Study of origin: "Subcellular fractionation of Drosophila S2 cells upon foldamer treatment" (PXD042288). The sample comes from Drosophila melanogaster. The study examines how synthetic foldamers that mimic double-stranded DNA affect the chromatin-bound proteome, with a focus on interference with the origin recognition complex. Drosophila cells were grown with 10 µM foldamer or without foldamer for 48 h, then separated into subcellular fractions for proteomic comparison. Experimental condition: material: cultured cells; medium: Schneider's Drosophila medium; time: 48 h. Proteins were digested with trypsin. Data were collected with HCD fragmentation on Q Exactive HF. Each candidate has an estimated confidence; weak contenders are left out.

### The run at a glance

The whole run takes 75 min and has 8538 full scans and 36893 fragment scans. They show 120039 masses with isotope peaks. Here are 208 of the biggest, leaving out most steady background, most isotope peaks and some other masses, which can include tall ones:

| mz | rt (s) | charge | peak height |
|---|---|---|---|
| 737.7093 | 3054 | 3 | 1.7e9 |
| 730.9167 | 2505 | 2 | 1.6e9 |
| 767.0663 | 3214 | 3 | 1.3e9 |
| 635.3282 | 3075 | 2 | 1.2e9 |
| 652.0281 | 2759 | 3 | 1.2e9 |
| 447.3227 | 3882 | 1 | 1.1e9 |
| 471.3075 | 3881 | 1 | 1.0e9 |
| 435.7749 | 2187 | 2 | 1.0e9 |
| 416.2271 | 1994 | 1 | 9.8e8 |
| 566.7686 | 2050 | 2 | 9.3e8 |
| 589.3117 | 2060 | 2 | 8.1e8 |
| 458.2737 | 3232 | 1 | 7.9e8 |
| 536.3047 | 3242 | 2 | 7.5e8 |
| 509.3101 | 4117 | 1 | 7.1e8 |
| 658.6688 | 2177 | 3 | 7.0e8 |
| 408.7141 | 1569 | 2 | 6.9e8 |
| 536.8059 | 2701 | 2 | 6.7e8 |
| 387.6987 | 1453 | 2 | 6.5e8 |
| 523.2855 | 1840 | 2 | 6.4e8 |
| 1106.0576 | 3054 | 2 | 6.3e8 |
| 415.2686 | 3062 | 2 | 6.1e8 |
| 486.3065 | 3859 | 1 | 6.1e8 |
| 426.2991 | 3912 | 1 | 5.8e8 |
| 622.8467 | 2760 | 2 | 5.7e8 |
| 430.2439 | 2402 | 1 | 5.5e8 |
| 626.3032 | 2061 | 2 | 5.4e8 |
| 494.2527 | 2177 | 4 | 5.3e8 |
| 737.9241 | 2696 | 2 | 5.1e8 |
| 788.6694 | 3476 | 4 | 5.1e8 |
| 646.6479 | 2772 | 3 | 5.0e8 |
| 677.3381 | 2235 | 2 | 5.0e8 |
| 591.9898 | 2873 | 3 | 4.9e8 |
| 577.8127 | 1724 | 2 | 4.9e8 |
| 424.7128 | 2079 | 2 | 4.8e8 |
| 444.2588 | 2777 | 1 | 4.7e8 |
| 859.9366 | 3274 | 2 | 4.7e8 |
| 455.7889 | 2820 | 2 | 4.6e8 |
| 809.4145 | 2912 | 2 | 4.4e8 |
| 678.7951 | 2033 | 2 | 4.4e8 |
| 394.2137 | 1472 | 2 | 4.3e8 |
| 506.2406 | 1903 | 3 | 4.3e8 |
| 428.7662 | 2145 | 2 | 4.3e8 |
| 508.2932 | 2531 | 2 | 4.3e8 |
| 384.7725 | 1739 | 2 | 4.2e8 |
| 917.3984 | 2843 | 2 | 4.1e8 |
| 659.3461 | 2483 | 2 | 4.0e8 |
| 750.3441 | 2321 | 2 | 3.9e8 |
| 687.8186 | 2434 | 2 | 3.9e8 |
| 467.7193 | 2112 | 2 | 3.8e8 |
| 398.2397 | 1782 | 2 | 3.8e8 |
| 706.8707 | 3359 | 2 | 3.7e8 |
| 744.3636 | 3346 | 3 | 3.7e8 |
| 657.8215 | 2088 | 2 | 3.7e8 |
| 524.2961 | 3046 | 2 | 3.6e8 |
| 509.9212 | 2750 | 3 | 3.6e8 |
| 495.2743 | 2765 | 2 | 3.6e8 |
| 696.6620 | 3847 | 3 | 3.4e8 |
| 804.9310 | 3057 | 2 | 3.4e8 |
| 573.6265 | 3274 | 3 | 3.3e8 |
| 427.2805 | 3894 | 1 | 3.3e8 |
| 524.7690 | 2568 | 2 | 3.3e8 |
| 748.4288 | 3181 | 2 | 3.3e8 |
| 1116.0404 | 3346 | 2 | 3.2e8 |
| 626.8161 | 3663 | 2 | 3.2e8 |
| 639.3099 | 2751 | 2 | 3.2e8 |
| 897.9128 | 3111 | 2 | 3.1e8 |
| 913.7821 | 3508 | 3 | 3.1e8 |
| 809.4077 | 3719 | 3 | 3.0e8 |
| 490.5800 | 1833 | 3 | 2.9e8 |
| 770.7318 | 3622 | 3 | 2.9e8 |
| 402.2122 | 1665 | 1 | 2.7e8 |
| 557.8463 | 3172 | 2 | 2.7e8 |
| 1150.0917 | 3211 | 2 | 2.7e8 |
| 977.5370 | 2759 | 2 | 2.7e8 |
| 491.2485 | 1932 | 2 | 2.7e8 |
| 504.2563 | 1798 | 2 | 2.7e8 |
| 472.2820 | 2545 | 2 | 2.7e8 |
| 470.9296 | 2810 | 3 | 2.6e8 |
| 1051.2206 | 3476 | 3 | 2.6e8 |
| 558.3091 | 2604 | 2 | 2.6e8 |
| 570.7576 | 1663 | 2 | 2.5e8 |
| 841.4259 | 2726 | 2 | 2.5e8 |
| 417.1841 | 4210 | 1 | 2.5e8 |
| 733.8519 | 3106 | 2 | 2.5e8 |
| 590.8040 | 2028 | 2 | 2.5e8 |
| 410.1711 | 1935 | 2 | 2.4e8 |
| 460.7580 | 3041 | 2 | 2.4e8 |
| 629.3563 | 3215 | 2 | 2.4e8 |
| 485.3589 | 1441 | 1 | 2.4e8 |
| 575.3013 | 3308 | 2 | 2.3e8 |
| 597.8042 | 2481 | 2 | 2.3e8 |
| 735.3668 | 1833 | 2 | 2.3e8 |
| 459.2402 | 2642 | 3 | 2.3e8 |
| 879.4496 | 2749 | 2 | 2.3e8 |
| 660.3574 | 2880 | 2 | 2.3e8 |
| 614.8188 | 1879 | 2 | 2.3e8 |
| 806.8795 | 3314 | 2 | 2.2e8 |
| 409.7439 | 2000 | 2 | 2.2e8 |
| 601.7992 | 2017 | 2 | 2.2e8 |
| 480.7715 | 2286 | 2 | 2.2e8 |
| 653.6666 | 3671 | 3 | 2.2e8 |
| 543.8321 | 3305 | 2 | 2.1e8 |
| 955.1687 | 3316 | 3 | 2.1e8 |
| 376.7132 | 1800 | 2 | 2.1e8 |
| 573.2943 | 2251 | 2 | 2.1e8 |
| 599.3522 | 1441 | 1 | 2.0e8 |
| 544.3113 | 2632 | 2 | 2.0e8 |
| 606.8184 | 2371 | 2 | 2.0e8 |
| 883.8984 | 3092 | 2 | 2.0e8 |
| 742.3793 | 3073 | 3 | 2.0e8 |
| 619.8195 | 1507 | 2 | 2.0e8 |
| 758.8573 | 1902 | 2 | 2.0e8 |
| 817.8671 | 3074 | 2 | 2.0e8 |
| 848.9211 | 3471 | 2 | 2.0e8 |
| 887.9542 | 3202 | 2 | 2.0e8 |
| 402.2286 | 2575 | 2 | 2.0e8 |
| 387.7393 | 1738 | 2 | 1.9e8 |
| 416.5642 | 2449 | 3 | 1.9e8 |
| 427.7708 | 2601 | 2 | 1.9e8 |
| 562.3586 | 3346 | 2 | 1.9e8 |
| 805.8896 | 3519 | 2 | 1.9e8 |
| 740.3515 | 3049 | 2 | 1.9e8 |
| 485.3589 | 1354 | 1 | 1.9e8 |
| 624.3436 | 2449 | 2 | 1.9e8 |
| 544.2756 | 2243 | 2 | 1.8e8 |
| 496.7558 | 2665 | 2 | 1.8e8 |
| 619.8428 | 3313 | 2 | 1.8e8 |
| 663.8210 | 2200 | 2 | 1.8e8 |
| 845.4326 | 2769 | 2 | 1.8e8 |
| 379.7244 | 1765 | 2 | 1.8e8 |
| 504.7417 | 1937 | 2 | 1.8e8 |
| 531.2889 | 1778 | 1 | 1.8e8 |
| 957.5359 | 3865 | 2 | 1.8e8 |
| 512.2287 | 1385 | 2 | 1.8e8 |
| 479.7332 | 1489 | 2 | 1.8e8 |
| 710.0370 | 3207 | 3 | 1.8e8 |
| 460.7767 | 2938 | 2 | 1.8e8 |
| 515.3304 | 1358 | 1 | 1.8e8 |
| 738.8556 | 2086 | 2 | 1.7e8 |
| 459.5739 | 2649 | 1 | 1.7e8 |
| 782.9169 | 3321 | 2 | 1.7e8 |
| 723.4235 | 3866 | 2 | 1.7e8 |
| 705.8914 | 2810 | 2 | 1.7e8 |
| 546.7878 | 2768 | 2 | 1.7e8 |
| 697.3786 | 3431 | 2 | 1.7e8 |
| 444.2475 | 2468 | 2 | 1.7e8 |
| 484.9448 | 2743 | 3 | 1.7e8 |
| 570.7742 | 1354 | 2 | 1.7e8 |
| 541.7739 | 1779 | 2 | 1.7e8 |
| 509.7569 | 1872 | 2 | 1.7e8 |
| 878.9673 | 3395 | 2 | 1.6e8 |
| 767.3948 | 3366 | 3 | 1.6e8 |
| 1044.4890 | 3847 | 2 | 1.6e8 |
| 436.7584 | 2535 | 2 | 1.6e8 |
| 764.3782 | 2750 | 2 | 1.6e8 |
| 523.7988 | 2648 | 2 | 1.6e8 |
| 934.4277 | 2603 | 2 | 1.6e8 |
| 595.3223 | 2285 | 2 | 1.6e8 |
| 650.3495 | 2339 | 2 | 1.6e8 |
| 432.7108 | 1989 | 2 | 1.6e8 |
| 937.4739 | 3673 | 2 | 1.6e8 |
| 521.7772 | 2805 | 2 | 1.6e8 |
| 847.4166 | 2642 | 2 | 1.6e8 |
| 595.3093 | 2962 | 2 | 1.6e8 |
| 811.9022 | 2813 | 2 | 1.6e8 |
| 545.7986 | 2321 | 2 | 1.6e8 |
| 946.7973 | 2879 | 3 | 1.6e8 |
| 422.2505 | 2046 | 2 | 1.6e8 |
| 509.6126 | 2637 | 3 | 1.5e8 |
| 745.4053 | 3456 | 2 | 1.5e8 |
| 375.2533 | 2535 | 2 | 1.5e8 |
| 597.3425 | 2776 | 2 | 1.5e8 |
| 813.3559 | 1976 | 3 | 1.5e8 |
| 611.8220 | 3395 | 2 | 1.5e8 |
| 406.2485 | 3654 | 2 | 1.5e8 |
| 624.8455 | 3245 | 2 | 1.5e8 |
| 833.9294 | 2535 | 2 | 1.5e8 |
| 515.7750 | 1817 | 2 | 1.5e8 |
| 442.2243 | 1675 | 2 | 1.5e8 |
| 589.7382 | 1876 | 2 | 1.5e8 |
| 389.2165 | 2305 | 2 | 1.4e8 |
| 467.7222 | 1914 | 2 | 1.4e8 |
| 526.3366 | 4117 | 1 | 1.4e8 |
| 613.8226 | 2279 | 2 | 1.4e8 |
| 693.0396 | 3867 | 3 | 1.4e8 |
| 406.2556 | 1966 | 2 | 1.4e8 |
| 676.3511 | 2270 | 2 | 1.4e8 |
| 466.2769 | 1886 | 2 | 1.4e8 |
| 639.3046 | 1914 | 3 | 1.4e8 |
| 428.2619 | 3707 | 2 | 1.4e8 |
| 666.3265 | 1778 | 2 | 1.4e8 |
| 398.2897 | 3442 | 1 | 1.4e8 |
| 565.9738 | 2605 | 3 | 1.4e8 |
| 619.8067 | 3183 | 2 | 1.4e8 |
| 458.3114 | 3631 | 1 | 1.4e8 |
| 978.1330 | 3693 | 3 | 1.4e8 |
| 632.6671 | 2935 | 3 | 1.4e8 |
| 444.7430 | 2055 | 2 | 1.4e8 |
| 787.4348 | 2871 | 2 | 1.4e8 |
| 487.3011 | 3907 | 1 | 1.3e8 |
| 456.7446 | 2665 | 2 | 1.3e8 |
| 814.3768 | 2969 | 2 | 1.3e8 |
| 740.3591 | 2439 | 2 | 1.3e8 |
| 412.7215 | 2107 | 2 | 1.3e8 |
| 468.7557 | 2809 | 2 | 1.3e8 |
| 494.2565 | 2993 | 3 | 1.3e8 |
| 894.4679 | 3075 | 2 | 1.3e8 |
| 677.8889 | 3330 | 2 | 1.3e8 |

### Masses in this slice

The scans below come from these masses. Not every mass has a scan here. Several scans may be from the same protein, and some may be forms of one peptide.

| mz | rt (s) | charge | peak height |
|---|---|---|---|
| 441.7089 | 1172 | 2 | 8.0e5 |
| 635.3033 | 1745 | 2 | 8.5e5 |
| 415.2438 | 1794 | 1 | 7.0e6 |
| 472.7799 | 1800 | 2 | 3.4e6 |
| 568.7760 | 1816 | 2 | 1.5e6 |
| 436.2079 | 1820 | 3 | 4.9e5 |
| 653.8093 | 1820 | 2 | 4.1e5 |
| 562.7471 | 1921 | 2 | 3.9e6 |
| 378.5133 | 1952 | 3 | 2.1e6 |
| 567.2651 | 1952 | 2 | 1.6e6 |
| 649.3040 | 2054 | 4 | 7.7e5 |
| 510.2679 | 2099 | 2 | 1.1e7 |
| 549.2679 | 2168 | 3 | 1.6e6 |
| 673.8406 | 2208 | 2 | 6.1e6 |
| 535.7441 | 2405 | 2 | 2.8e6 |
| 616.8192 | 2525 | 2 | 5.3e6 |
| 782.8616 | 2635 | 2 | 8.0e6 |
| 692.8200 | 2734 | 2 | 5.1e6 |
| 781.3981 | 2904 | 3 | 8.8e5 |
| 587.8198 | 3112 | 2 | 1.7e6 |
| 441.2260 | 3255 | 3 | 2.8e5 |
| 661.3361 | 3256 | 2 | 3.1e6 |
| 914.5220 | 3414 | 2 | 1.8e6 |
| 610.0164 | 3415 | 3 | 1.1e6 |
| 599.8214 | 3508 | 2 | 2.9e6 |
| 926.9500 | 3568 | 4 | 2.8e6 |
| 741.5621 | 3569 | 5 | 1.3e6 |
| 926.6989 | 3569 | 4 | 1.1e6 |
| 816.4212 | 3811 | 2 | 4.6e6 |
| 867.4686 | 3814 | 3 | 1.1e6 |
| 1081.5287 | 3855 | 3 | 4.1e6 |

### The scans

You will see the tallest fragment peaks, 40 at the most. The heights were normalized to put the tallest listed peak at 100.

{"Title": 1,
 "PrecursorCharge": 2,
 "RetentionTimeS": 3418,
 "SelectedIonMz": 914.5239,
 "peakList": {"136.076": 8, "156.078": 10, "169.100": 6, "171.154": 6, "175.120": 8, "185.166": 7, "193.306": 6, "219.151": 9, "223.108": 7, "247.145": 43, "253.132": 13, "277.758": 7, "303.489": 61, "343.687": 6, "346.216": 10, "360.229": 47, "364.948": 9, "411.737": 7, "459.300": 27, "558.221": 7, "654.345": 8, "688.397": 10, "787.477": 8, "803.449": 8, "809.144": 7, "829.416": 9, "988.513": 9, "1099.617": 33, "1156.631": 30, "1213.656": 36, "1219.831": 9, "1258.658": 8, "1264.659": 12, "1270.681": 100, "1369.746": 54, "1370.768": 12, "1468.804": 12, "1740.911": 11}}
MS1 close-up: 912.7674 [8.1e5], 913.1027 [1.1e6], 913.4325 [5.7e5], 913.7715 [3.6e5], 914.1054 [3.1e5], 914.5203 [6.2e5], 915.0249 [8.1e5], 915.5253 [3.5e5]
Top candidate: VFIVVGGGPSGAVAVETIR
Assignment confidence: 0.99
Source protein: EG:22E5.5 protein (EG:22E5.5, Q7K7B5)
Fragment ions: 175.12 = y1, 219.15 = a2, 247.15 = b2, 360.23 = b3, 459.30 = b4, 688.40 = y6, 787.48 = y7, 1099.62 = y11, 1156.63 = y12, 1213.66 = y13, 1270.68 = y14, 1369.75 = y15, 1468.80 = y16

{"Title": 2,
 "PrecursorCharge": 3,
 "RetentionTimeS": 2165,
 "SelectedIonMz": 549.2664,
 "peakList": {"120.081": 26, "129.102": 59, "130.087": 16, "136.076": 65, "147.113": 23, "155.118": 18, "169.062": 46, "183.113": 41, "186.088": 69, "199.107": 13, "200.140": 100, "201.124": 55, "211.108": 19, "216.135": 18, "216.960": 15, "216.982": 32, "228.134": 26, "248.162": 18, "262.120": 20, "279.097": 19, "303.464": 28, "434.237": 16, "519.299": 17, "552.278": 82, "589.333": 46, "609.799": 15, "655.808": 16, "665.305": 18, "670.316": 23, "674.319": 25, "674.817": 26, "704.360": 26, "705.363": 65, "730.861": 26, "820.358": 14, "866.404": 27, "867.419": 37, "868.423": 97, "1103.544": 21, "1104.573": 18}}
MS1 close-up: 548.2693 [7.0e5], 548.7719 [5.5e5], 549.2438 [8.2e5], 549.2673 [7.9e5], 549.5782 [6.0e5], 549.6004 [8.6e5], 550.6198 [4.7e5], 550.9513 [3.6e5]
Top candidate: GQIEDPATREDWTK
Assignment confidence: 0.99
Source protein: EG:22E5.5 protein (EG:22E5.5, Q7K7B5)
Fragment ions: 129.10 = y1-18, 130.09 = y1-17, 147.11 = y1, 169.06 = b2-17, 186.09 = b2, 248.16 = y2, 434.24 = y3, 552.28 = y9^2, 609.80 = y10^2, 665.31 = y11-18^2, 670.32 = int(PATRED), 674.32 = y11^2, 674.82 = y11^2 13C, 730.86 = y12^2, 1103.54 = y9

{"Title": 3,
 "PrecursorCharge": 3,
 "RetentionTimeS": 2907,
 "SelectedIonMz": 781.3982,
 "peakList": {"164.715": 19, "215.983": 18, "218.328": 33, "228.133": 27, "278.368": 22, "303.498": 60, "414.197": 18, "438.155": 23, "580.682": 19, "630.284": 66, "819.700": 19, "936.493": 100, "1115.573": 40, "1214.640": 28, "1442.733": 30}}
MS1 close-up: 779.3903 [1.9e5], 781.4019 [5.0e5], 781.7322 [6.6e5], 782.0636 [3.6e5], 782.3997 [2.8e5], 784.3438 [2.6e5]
Top candidate: LNGGEPANFLDVGGGVREDQVAK
Assignment confidence: 0.60
Competing matches: something unlisted (prob. 0.40)
Source protein: Succinate--CoA ligase [GDP-forming] subunit beta, mitochondrial (ScsbetaG, Q9V470), if the peptide is right
Fragment ions: 228.13 = b2, 414.20 = int(DQVA), 936.49 = y18^2, 1115.57 = y11, 1214.64 = y12, 1442.73 = y14

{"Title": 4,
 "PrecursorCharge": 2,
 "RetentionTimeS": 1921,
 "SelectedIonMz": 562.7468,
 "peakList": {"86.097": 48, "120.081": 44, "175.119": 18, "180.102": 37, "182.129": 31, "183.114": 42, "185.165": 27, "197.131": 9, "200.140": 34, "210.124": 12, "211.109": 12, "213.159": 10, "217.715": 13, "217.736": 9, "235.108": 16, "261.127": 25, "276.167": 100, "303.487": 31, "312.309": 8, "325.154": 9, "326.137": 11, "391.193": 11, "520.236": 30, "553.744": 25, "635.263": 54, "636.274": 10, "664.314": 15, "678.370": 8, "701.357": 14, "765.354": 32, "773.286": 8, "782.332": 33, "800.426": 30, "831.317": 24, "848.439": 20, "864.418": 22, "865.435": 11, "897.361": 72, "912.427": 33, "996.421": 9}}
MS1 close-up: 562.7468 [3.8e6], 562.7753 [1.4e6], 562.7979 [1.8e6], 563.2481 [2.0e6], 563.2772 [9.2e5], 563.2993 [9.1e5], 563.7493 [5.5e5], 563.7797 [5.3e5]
Top candidate: QVDFDEDTR
Assignment confidence: 0.99
Source protein: EG:22E5.5 protein (EG:22E5.5, Q7K7B5)
Fragment ions: 120.08 = F immonium, 175.12 = y1, 200.14 = a2, 210.12 = b2-18, 211.11 = b2-17, 276.17 = y2, 325.15 = b3-18, 326.14 = b3-17, 391.19 = y3, 520.24 = y4, 553.74 = precursor-18^2, 635.26 = y5, 782.33 = y6, 831.32 = b7-18, 897.36 = y7, 996.42 = y8

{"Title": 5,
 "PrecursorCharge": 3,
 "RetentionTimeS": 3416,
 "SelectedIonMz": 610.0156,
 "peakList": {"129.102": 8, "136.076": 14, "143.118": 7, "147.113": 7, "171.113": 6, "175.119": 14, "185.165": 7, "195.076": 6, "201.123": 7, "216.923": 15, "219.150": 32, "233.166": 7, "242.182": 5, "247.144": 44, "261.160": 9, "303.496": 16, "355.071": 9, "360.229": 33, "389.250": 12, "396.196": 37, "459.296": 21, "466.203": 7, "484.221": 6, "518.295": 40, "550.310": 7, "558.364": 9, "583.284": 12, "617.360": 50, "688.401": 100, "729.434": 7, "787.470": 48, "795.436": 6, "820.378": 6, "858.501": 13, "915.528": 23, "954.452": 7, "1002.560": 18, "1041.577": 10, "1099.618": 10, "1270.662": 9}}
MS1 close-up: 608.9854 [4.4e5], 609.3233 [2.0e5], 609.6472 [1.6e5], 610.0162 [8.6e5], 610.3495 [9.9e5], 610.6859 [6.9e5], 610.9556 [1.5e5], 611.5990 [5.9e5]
Same neutral mass as scan 1, at another charge and at about the same time. The peaks in common include scan 1's b2, b3, b4, y1, y6, y7, y11 and y14.
Top candidate: VFIVVGGGPSGAVAVETIR
Assignment confidence: 0.99
Source protein: EG:22E5.5 protein (EG:22E5.5, Q7K7B5)
Fragment ions: 143.12 = int(AV-28), 171.11 = int(AV), 175.12 = y1, 219.15 = a2, 233.17 = int(FI-28), 247.14 = b2, 261.16 = int(FI), 360.23 = b3, 389.25 = y3, 459.30 = b4, 518.30 = y4, 550.31 = y11^2, 558.36 = b5, 617.36 = y5, 688.40 = y6, 729.43 = b8, 787.47 = y7, 858.50 = y8, 915.53 = y9, 1002.56 = y10, 1041.58 = b12, 1099.62 = y11, 1270.66 = y14

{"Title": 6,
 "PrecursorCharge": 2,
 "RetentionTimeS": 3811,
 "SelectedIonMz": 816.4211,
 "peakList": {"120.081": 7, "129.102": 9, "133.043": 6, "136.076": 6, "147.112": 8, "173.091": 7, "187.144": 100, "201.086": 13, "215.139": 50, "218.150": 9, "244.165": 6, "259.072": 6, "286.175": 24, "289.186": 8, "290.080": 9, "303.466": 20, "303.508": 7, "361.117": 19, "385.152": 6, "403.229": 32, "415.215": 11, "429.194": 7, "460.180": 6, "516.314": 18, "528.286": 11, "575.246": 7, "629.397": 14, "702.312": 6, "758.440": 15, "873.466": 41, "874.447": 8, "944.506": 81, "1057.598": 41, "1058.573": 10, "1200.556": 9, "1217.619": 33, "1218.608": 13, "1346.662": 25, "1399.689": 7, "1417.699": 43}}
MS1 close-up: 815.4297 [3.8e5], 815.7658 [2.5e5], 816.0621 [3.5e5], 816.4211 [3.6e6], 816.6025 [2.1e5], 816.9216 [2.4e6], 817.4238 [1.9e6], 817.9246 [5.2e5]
Top candidate: not identified

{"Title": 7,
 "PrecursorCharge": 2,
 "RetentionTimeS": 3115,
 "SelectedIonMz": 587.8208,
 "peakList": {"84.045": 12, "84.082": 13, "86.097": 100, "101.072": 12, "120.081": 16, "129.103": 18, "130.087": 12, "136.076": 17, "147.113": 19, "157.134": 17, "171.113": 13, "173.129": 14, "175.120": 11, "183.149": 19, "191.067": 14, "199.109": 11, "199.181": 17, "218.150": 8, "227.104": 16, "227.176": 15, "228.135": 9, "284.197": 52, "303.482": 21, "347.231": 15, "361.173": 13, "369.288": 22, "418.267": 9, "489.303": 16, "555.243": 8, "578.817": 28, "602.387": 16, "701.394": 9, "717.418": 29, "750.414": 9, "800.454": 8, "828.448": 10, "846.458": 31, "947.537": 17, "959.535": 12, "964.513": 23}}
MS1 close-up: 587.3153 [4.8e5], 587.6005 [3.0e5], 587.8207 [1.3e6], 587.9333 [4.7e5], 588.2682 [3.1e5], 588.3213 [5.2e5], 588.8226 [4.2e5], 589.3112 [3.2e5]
Top candidate: QSIEDLAASLK
Assignment confidence: 0.99
Source protein: CAAX prenyl protease (ste24a, Q7K172)
Fragment ions: 84.05 = E-18 immonium, 84.08 = K-17 immonium, 86.10 = L/I immonium, 101.07 = a1, 129.10 = y1-18, 130.09 = y1-17, 147.11 = y1, 347.23 = y3, 418.27 = y4, 489.30 = y5, 555.24 = b5-18, 578.82 = precursor-18^2, 602.39 = y6, 717.42 = y7, 828.45 = y8-18, 846.46 = y8, 959.54 = y9

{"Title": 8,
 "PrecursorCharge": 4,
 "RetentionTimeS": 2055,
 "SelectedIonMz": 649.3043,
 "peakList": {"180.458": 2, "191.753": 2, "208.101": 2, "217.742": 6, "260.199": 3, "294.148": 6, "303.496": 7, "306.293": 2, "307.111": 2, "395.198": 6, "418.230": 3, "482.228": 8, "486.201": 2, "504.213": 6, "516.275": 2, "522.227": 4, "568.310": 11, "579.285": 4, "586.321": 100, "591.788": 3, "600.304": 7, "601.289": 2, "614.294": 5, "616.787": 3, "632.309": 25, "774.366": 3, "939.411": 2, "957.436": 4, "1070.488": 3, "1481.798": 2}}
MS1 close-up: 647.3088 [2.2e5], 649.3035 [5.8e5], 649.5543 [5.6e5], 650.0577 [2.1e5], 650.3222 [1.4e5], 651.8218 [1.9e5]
Top candidate: unassigned

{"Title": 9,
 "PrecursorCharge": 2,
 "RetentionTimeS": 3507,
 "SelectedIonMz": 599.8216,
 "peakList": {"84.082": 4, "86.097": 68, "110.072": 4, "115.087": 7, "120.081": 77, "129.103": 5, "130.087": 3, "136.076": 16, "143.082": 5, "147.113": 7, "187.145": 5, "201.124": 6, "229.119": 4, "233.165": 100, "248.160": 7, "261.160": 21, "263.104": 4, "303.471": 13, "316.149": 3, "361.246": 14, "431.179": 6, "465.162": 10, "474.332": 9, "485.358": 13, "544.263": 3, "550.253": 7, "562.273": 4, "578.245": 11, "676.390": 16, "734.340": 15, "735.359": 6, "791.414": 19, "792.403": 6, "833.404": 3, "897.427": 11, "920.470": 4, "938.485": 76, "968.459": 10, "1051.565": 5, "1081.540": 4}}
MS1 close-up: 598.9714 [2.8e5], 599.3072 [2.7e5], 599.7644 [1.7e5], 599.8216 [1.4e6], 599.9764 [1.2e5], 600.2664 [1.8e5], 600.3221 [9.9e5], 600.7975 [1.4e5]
Top candidate: FIFDSDILTK
Assignment confidence: 0.99
Source protein: Nicotinamide-nucleotide adenylyltransferase (Nmnat, Q9VC03)
Fragment ions: 84.08 = K-17 immonium, 86.10 = L/I immonium, 120.08 = F immonium, 129.10 = y1-18, 130.09 = y1-17, 147.11 = y1, 201.12 = int(DI-28), 229.12 = int(DI), 233.17 = a2, 248.16 = y2, 261.16 = b2, 263.10 = int(FD), 316.15 = int(SDI), 361.25 = y3, 431.18 = int(DSDI), 465.16 = int(FDSD), 474.33 = y4, 676.39 = y6, 791.41 = y7, 920.47 = y8-18, 938.49 = y8, 1051.57 = y9
Further peaks fit a co-eluting peptide: AALDLETLAYTASHYR, charge 3, m/z 598.97; its peaks: 143.08 = b2, 562.27 = y4, 897.43 = y7, 968.46 = y8, 1081.54 = y9

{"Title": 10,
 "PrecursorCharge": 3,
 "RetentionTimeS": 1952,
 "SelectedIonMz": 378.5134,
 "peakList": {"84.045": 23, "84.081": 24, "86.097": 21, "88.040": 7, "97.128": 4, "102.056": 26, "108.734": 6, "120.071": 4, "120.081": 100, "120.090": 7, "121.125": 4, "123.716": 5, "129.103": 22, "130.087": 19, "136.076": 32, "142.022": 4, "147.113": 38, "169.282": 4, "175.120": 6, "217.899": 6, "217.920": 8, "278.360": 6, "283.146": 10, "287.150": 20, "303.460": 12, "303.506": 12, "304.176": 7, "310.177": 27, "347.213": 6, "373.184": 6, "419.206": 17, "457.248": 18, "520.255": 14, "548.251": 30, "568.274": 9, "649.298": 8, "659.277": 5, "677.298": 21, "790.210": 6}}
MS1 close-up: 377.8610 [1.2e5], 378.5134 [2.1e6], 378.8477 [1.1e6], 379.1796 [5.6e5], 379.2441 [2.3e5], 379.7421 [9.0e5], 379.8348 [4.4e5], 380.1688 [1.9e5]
Top candidate: FRDEEFYK
Assignment confidence: 0.99
Source protein: EG:22E5.5 protein (EG:22E5.5, Q7K7B5)
Fragment ions: 84.05 = E-18 immonium, 84.08 = K-17 immonium, 88.04 = D immonium, 102.06 = E immonium, 120.08 = F immonium, 129.10 = y1-18, 130.09 = y1-17, 136.08 = Y immonium, 147.11 = y1, 287.15 = b2-17, 304.18 = b2, 310.18 = y2, 419.21 = b3, 457.25 = y3, 520.26 = a4, 548.25 = b4, 568.27 = y4-18, 649.30 = a5, 659.28 = b5-18, 677.30 = b5

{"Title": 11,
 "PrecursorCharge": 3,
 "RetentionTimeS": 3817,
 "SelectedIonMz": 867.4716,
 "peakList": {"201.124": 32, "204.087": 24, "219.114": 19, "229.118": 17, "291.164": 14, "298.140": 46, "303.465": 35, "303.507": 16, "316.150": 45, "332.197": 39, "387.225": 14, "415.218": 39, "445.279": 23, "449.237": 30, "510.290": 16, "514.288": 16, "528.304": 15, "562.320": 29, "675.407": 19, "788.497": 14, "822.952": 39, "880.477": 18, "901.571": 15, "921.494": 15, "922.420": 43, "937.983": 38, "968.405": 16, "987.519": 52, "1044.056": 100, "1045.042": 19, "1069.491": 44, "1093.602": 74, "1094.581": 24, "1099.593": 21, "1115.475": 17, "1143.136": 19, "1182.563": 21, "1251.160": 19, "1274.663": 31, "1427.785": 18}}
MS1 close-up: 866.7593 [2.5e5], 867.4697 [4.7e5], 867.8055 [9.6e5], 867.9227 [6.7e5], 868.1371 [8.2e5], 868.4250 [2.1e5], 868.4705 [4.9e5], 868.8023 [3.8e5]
Top candidate: VSEVVLVDDTRLPC[+58.0055]DLLILGTGSK
Assignment confidence: 0.90
Source protein: EG:22E5.5 protein (EG:22E5.5, Q7K7B5)
Fragment ions: 201.12 = int(EV-28), 229.12 = int(EV), 291.16 = y3, 298.14 = b3-18, 316.15 = b3, 387.23 = a4, 415.22 = b4, 449.24 = y5, 514.29 = b5, 562.32 = y6, 675.41 = y7, 788.50 = y8, 822.95 = y15^2, 880.48 = y16^2, 901.57 = y9, 937.98 = y17^2, 987.52 = y18^2, 1044.06 = y19^2, 1093.60 = y20^2, 1143.14 = y21^2, 1251.16 = y23^2, 1274.66 = y12

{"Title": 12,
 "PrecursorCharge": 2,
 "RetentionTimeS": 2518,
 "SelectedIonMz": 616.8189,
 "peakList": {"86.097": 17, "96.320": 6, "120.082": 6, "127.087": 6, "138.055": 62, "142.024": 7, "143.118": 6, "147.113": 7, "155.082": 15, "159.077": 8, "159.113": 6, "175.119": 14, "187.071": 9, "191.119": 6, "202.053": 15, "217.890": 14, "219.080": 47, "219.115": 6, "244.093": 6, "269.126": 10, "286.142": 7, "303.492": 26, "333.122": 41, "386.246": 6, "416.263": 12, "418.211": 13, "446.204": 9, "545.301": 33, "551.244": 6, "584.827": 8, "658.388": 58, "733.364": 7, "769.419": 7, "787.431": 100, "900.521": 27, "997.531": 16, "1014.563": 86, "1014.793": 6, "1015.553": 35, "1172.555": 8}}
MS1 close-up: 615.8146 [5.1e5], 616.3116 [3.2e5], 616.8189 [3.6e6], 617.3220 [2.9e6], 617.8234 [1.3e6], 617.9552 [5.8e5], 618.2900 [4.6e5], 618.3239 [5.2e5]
Top candidate: AM(+15.99)NLEIEQLR
Assignment confidence: 0.99
Source protein: EG:22E5.5 protein (EG:22E5.5, Q7K7B5)
Fragment ions: 86.10 = L/I immonium, 155.08 = b2-64, 175.12 = y1, 219.08 = b2, 269.13 = b3-64, 333.12 = b3, 416.26 = y3, 418.21 = a4, 446.20 = b4, 545.30 = y4, 658.39 = y5, 769.42 = y6-18, 787.43 = y6, 900.52 = y7, 997.53 = y8-17, 1014.56 = y8

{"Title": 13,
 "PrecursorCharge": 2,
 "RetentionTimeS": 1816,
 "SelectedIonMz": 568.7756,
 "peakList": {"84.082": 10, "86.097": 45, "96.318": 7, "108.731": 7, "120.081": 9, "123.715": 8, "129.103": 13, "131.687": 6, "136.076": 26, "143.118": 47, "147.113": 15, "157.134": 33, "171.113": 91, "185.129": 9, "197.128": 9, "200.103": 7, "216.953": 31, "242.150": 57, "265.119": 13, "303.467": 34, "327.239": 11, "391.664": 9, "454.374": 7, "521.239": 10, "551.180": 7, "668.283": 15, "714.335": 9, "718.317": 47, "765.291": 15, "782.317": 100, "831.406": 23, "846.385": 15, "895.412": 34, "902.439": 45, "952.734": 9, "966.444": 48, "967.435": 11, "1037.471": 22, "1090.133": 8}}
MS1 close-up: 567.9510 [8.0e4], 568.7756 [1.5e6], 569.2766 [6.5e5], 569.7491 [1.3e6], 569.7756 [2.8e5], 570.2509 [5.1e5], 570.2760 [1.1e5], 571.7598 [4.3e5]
Top candidate: VAAINM[+15.9949]C[+58.0055]GGVK
Assignment confidence: 0.90
Source protein: EG:22E5.5 protein (EG:22E5.5, Q7K7B5)
Fragment ions: 84.08 = K-17 immonium, 86.10 = L/I immonium, 129.10 = y1-18, 143.12 = a2, 147.11 = y1, 157.13 = int(AI-28), 171.11 = b2, 185.13 = int(AI), 242.15 = b3, 391.66 = y7^2, 521.24 = y5, 668.28 = y6, 718.32 = y7-64, 765.29 = y7-17, 782.32 = y7, 831.41 = y8-64, 895.41 = y8, 902.44 = y9-64, 966.44 = y9, 1037.47 = y10

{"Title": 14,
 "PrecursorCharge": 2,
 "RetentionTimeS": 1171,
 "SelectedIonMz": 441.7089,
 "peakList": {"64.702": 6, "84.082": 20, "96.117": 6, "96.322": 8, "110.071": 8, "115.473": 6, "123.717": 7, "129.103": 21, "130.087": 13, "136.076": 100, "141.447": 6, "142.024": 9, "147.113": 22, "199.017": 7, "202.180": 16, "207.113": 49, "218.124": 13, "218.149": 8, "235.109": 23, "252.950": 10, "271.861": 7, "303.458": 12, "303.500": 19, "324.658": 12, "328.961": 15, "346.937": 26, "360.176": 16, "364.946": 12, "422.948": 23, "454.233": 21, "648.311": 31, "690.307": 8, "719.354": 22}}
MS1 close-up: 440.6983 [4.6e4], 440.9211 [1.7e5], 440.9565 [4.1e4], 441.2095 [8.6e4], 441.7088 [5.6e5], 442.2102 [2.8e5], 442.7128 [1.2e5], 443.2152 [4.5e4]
Top candidate: YAGHGSYK
Assignment confidence: 0.95
Source protein: EG:22E5.5 protein (EG:22E5.5, Q7K7B5)
Fragment ions: 84.08 = K-17 immonium, 110.07 = H immonium, 129.10 = y1-18, 130.09 = y1-17, 136.08 = Y immonium, 147.11 = y1, 207.11 = a2, 235.11 = b2, 324.66 = y6^2, 360.18 = y7^2, 454.23 = y4, 648.31 = y6, 719.35 = y7

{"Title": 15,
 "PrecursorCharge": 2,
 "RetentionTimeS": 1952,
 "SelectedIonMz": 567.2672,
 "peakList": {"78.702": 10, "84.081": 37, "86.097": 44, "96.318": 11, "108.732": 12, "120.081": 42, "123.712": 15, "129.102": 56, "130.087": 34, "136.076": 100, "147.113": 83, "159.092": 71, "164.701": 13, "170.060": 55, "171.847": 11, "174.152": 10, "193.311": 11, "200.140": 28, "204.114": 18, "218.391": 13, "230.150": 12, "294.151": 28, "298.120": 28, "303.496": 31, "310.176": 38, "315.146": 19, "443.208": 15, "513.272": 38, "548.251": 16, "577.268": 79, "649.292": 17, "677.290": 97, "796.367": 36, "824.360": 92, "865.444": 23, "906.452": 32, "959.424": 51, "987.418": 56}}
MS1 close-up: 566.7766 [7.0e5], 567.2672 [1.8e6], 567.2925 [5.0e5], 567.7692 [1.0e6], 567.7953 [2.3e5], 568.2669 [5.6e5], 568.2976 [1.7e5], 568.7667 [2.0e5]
The same neutral mass as scan 10, at another charge and at about the same time. Shared peaks include scan 10's b4, b5, y1 and y2.
Top candidate: FRDEEFYK
Assignment confidence: 0.95
Source protein: EG:22E5.5 protein (EG:22E5.5, Q7K7B5)
Fragment ions: 84.08 = K-17 immonium, 120.08 = F immonium, 129.10 = y1-18, 130.09 = y1-17, 136.08 = Y immonium, 147.11 = y1, 310.18 = y2, 548.25 = b4, 649.29 = a5, 677.29 = b5, 796.37 = a6, 824.36 = b6, 959.42 = a7, 987.42 = b7

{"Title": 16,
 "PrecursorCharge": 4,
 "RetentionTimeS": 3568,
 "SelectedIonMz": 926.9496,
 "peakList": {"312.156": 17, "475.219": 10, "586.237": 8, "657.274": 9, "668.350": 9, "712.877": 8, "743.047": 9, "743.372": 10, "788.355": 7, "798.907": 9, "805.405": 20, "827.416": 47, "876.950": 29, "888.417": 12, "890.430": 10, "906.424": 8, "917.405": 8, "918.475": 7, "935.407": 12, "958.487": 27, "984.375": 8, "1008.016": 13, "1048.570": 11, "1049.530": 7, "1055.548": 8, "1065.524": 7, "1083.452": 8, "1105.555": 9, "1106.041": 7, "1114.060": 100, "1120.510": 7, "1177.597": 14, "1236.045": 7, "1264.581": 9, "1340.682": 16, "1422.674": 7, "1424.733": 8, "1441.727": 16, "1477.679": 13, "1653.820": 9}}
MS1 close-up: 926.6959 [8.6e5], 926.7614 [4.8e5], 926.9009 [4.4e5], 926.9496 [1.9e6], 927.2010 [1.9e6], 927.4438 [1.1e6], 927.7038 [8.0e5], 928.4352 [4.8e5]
Top candidate: NGSVDVTDFLESNVPDVYVGGDIANAHIHGLAHDR selected as M+1
Assignment confidence: 0.90
Source protein: EG:22E5.5 protein (EG:22E5.5, Q7K7B5)
Fragment ions: 312.16 = int(VPD), 475.22 = int(PDVY), 668.35 = y6, 712.88 = y13^2, 743.05 = y21^3, 788.36 = b8, 798.91 = y15^2, 805.41 = y7, 827.42 = y16^2, 876.95 = y17^2, 917.41 = b9-18, 918.48 = y8, 935.41 = b9, 958.49 = y18^2, 1008.02 = y19^2, 1055.55 = y9, 1065.52 = y20^2, 1105.56 = y21-17^2, 1114.06 = y21^2, 1264.58 = b12, 1424.73 = y13, 1477.68 = b14, 1653.82 = y16

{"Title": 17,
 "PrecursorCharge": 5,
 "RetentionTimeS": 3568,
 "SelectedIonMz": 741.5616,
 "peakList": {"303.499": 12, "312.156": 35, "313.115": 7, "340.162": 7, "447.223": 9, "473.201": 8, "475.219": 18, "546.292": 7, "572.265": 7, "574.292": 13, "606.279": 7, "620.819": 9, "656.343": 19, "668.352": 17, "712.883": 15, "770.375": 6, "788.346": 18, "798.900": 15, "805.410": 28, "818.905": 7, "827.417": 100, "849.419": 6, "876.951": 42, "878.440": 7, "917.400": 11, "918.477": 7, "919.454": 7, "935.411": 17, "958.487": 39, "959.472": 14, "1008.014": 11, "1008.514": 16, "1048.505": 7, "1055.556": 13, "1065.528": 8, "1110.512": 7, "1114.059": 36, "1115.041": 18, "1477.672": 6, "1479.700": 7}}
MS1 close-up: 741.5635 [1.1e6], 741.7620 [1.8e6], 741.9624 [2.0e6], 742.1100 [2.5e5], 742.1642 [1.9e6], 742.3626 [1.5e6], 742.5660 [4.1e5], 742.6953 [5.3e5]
Top candidate: NGSVDVTDFLESNVPDVYVGGDIANAHIHGLAHDR
Assignment confidence: 0.99
Source protein: EG:22E5.5 protein (EG:22E5.5, Q7K7B5)
Fragment ions: 312.16 = int(VPD), 340.16 = b4-18, 473.20 = b5, 475.22 = int(PDVY), 572.27 = b6, 574.29 = int(PDVYV), 620.82 = y11^2, 656.34 = y12^2, 668.35 = y6, 712.88 = y13^2, 788.35 = b8, 798.90 = y15^2, 805.41 = y7, 818.91 = y16-17^2, 827.42 = y16^2, 876.95 = y17^2, 917.40 = b9-18, 935.41 = b9, 958.49 = y18^2, 1008.01 = y19^2, 1008.51 = y19^2 13C, 1048.51 = b10, 1055.56 = y9, 1065.53 = y20^2, 1114.06 = y21^2, 1477.67 = b14

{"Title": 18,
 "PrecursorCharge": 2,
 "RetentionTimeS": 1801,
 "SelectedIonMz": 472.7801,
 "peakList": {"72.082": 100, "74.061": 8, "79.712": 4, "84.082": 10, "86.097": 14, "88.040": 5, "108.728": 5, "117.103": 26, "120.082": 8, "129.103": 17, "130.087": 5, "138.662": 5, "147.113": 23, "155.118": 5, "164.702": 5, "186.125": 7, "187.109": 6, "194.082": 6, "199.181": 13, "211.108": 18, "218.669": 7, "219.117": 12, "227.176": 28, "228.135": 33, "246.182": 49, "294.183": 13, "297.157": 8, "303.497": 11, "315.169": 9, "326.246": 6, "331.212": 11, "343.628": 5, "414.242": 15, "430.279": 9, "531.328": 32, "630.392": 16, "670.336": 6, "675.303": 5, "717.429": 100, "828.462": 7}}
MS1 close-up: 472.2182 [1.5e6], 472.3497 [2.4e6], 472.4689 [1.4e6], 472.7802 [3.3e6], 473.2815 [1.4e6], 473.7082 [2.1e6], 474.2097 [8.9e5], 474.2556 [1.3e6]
Top candidate: VQSVTVVGR
Assignment confidence: 0.99
Source protein: EG:22E5.5 protein (EG:22E5.5, Q7K7B5)
Fragment ions: 72.08 = V immonium, 74.06 = T immonium, 187.11 = int(SV), 211.11 = b2-17, 228.14 = b2, 297.16 = b3-18, 315.17 = b3, 331.21 = y3, 414.24 = b4, 430.28 = y4, 531.33 = y5, 630.39 = y6, 717.43 = y7, 828.46 = y8-17

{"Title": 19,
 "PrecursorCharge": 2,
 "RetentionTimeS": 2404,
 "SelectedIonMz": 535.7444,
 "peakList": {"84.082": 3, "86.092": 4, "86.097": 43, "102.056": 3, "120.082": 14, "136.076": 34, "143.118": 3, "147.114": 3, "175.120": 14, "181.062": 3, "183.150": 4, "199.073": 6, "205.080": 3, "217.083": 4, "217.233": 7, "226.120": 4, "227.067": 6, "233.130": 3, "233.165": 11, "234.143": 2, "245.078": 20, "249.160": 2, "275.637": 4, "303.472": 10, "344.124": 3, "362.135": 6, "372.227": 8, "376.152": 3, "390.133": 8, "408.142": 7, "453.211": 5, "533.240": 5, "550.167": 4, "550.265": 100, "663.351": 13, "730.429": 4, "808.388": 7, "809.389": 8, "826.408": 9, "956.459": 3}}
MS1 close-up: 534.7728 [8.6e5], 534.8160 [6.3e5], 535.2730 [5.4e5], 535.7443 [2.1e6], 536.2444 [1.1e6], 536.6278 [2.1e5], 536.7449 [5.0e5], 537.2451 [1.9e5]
Top candidate: EDYLPYDR
Assignment confidence: 0.99
Source protein: EG:22E5.5 protein (EG:22E5.5, Q7K7B5)
Fragment ions: 86.10 = L/I immonium, 102.06 = a1, 136.08 = Y immonium, 175.12 = y1, 217.08 = a2, 227.07 = b2-18, 245.08 = b2, 275.64 = y4^2, 376.15 = int(PYD), 390.13 = b3-18, 408.14 = b3, 453.21 = y3, 533.24 = y4-17, 550.27 = y4, 663.35 = y5, 809.39 = y6-17, 826.41 = y6

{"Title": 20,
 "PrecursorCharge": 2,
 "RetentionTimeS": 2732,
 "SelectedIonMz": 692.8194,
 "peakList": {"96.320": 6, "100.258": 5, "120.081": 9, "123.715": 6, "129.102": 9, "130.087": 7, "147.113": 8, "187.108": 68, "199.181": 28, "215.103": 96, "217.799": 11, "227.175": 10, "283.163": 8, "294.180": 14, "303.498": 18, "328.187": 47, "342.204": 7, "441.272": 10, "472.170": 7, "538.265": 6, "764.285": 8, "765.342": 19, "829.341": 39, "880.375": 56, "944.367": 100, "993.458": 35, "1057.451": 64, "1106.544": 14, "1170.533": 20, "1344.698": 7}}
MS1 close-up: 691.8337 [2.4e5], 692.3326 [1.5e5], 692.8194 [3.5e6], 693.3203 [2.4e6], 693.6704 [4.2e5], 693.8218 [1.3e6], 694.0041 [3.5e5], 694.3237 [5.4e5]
Top candidate: DVIIDGSM(+15.99)EDFK
Assignment confidence: 0.99
Source protein: EG:22E5.5 protein (EG:22E5.5, Q7K7B5)
Fragment ions: 120.08 = F immonium, 129.10 = y1-18, 130.09 = y1-17, 147.11 = y1, 187.11 = a2, 199.18 = int(II-28), 215.10 = b2, 227.18 = int(II), 294.18 = y2, 328.19 = b3, 342.20 = int(IID), 441.27 = b4, 765.34 = y7-64, 829.34 = y7, 880.38 = y8-64, 944.37 = y8, 993.46 = y9-64, 1057.45 = y9, 1106.54 = y10-64, 1170.53 = y10

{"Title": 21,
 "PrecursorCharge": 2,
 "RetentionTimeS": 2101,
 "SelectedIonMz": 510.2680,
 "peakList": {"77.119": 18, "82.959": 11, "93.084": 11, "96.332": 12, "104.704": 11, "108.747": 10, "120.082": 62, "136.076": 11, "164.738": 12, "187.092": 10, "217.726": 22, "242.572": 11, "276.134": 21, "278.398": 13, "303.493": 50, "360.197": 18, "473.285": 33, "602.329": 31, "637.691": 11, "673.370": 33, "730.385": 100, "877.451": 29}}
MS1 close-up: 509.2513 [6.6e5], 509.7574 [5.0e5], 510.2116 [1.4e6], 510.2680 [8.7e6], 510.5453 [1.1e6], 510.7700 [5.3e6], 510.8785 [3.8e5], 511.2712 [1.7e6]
Top candidate: AAFGAEIGQR
Assignment confidence: 0.99
Source protein: EG:22E5.5 protein (EG:22E5.5, Q7K7B5)
Fragment ions: 120.08 = F immonium, 276.13 = int(AFG), 360.20 = y3, 473.29 = y4, 602.33 = y5, 673.37 = y6, 730.39 = y7, 877.45 = y8

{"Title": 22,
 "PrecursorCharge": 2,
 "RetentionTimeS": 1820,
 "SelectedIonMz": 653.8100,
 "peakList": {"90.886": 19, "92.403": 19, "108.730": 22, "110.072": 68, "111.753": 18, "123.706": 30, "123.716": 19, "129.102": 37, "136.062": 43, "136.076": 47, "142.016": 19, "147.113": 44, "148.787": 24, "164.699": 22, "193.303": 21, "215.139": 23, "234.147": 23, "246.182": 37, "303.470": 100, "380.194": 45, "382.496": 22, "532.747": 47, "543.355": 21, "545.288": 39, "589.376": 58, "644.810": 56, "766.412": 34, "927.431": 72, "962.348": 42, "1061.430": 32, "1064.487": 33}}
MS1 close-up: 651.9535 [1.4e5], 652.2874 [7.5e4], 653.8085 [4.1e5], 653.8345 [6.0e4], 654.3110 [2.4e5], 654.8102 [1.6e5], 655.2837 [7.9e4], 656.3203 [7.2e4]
Top candidate: ELHC[+58.0055]SNGYVVK
Assignment confidence: 0.90
Source protein: EG:22E5.5 protein (EG:22E5.5, Q7K7B5)
Fragment ions: 110.07 = H immonium, 129.10 = y1-18, 136.08 = Y immonium, 147.11 = y1, 215.14 = a2, 246.18 = y2, 380.19 = b3, 532.75 = y9^2, 644.81 = precursor-18^2, 766.41 = y7, 927.43 = y8, 1061.43 = b9, 1064.49 = y9

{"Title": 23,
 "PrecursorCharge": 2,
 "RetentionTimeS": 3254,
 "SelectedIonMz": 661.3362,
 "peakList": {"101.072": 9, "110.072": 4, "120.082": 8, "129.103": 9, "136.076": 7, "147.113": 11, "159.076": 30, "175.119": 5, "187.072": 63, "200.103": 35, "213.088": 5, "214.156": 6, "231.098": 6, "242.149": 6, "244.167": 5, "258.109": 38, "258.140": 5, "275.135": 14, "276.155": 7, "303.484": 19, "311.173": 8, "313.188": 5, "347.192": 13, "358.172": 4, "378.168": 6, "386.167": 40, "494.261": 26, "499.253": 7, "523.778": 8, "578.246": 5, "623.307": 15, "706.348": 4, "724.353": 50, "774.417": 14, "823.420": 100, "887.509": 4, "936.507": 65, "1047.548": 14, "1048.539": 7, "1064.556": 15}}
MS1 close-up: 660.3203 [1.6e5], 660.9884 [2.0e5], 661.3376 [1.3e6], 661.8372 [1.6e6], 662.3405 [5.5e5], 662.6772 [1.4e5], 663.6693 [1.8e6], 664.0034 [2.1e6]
Top candidate: DAAQIVTEFAEK
Assignment confidence: 0.99
Source protein: CDK-activating kinase assembly factor MAT1 (Mat1, Q8SX08)
Fragment ions: 101.07 = Q immonium, 120.08 = F immonium, 129.10 = y1-18, 147.11 = y1, 159.08 = a2, 187.07 = b2, 200.10 = int(AQ), 213.09 = int(TE-18), 214.16 = int(QI-28), 231.10 = int(TE), 242.15 = int(QI), 258.11 = b3, 276.16 = y2, 313.19 = int(AQI), 347.19 = y3, 358.17 = a4, 378.17 = int(TEF), 386.17 = b4, 494.26 = y4, 499.25 = b5, 523.78 = y9-18^2, 623.31 = y5, 706.35 = y6-18, 724.35 = y6, 823.42 = y7, 936.51 = y8, 1064.56 = y9

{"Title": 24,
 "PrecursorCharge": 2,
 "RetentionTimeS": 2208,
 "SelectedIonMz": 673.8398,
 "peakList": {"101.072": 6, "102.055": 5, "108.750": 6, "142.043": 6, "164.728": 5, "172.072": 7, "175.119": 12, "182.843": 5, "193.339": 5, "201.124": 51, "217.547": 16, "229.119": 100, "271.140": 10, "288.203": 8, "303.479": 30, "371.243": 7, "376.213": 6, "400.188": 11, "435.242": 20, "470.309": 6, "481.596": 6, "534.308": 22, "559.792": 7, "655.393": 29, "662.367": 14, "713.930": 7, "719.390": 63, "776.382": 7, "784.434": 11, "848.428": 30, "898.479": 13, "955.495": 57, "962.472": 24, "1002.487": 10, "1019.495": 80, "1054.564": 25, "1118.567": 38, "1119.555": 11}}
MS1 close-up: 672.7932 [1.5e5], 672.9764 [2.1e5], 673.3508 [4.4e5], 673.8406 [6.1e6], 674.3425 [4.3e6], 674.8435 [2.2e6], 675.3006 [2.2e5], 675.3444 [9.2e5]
Top candidate: VEVGNEGQVM(+15.99)LR
Assignment confidence: 0.99
Source protein: EG:22E5.5 protein (EG:22E5.5, Q7K7B5)
Fragment ions: 101.07 = Q immonium, 102.06 = E immonium, 172.07 = int(GN), 175.12 = y1, 201.12 = a2, 229.12 = b2, 271.14 = int(VGN), 288.20 = y2, 371.24 = y3-64, 435.24 = y3, 470.31 = y4-64, 534.31 = y4, 559.79 = y10^2, 655.39 = y6-64, 662.37 = y5, 719.39 = y6, 784.43 = y7-64, 848.43 = y7, 898.48 = y8-64, 955.50 = y9-64, 962.47 = y8, 1019.50 = y9, 1054.56 = y10-64, 1118.57 = y10

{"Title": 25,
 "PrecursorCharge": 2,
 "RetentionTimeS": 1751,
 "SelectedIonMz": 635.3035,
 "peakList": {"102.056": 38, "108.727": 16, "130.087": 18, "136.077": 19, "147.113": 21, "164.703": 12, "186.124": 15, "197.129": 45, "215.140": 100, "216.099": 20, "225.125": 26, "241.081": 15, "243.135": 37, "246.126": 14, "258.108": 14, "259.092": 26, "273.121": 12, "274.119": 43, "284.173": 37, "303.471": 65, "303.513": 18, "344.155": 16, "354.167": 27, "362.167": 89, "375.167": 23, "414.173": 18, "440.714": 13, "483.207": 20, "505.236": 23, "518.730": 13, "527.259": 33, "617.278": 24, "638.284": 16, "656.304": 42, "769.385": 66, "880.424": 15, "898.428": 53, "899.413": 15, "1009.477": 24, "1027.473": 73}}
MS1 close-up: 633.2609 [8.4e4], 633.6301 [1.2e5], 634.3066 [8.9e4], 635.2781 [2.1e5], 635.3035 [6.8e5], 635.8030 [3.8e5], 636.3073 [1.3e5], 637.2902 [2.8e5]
Top candidate: ELEELENEHK
Assignment confidence: 0.99
Source protein: CDK-activating kinase assembly factor MAT1 (Mat1, Q8SX08)
Fragment ions: 102.06 = a1, 130.09 = y1-17, 147.11 = y1, 215.14 = a2, 225.13 = b2-18, 241.08 = int(EE-18), 243.14 = b2, 259.09 = int(EE), 284.17 = y2, 354.17 = b3-18, 440.71 = y7-18^2, 483.21 = b4-18, 505.24 = y8-18^2, 527.26 = y4, 638.28 = y5-18, 656.30 = y5, 769.39 = y6, 880.42 = y7-18, 898.43 = y7, 1027.47 = y8

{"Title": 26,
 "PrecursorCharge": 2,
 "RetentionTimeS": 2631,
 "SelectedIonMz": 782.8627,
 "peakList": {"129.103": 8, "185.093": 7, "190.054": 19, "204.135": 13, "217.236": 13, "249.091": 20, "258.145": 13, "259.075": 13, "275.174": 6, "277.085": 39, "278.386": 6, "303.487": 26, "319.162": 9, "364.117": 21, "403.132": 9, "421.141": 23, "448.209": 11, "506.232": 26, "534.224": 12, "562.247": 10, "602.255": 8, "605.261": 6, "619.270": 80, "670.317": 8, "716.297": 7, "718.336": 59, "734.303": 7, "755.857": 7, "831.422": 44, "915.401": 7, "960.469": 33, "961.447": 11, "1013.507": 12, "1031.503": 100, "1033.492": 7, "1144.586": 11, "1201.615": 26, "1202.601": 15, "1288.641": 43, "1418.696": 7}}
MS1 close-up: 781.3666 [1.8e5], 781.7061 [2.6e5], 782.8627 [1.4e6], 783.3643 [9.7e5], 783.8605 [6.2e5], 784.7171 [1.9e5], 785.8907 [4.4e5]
Top candidate: M(+15.99)ESGIAEIVGNEDGK
Assignment confidence: 0.99
Source protein: EG:22E5.5 protein (EG:22E5.5, Q7K7B5)
Fragment ions: 129.10 = y1-18, 204.14 = y2, 249.09 = a2, 258.15 = int(SGI), 259.08 = b2-18, 277.09 = b2, 319.16 = y3, 364.12 = b3, 403.13 = b4-18, 421.14 = b4, 448.21 = y4, 506.23 = a5, 534.22 = b5, 562.25 = y5, 605.26 = b6, 619.27 = y6, 716.30 = b7-18, 718.34 = y7, 734.30 = b7, 831.42 = y8, 960.47 = y9, 1031.50 = y10, 1144.59 = y11, 1201.62 = y12, 1288.64 = y13

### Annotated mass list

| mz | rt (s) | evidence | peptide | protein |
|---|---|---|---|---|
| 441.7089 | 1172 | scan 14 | YAGHGSYK | EG:22E5.5 |
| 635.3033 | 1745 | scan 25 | ELEELENEHK | Mat1 |
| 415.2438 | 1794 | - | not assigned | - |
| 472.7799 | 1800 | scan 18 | VQSVTVVGR | EG:22E5.5 |
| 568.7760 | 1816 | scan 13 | VAAINM[+15.9949]C[+58.0055]GGVK | EG:22E5.5 |
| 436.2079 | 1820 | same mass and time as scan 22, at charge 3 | ELHC[+58.0055]SNGYVVK | EG:22E5.5 |
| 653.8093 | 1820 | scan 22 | ELHC[+58.0055]SNGYVVK | EG:22E5.5 |
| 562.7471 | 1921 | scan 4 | QVDFDEDTR | EG:22E5.5 |
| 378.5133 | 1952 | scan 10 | FRDEEFYK | EG:22E5.5 |
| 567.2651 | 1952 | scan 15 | FRDEEFYK | EG:22E5.5 |
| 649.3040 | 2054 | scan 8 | not assigned | - |
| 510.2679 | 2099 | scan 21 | AAFGAEIGQR | EG:22E5.5 |
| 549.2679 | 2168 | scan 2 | GQIEDPATREDWTK | EG:22E5.5 |
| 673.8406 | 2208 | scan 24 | VEVGNEGQVM(+15.99)LR | EG:22E5.5 |
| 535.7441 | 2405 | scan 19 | EDYLPYDR | EG:22E5.5 |
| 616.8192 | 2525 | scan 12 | AM(+15.99)NLEIEQLR | EG:22E5.5 |
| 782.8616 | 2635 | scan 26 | M(+15.99)ESGIAEIVGNEDGK | EG:22E5.5 |
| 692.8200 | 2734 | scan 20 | DVIIDGSM(+15.99)EDFK | EG:22E5.5 |
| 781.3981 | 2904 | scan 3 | LNGGEPANFLDVGGGVREDQVAK (uncertain) | ScsbetaG, if the peptide is right |
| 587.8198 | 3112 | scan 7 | QSIEDLAASLK | ste24a |
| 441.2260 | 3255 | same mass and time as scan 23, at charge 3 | DAAQIVTEFAEK | Mat1 |
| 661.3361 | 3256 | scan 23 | DAAQIVTEFAEK | Mat1 |
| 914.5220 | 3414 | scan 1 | VFIVVGGGPSGAVAVETIR | EG:22E5.5 |
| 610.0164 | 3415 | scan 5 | VFIVVGGGPSGAVAVETIR | EG:22E5.5 |
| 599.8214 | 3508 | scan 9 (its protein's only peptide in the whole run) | FIFDSDILTK | Nmnat (rests on one peptide) |
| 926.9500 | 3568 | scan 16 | NGSVDVTDFLESNVPDVYVGGDIANAHIHGLAHDR selected as M+1 | EG:22E5.5 |
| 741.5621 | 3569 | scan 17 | NGSVDVTDFLESNVPDVYVGGDIANAHIHGLAHDR | EG:22E5.5 |
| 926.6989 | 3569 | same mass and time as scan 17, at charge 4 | NGSVDVTDFLESNVPDVYVGGDIANAHIHGLAHDR | EG:22E5.5 |
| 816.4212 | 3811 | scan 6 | not assigned | - |
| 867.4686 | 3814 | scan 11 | VSEVVLVDDTRLPC[+58.0055]DLLILGTGSK | EG:22E5.5 |
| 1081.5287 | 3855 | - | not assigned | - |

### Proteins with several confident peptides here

- Scans 1, 2, 4, 5, 10, 11, 12, 13, 14, 15, 16, 17, 18, 19, 20, 21, 22, 24 and 26: 16 peptides of EG:22E5.5 protein (EG:22E5.5, Q7K7B5). These scans cover residues 145-153, 217-228, 253-271, 285-292, 298-315, 336-346, 413-421, 428-437, 451-489, 505-539, 554-564, 583-602 and 642-655 of its 665 residues.
- Scans 23 and 25: 2 peptides of CDK-activating kinase assembly factor MAT1 (Mat1, Q8SX08). These scans cover residues 164-173 and 193-204 of its 320 residues.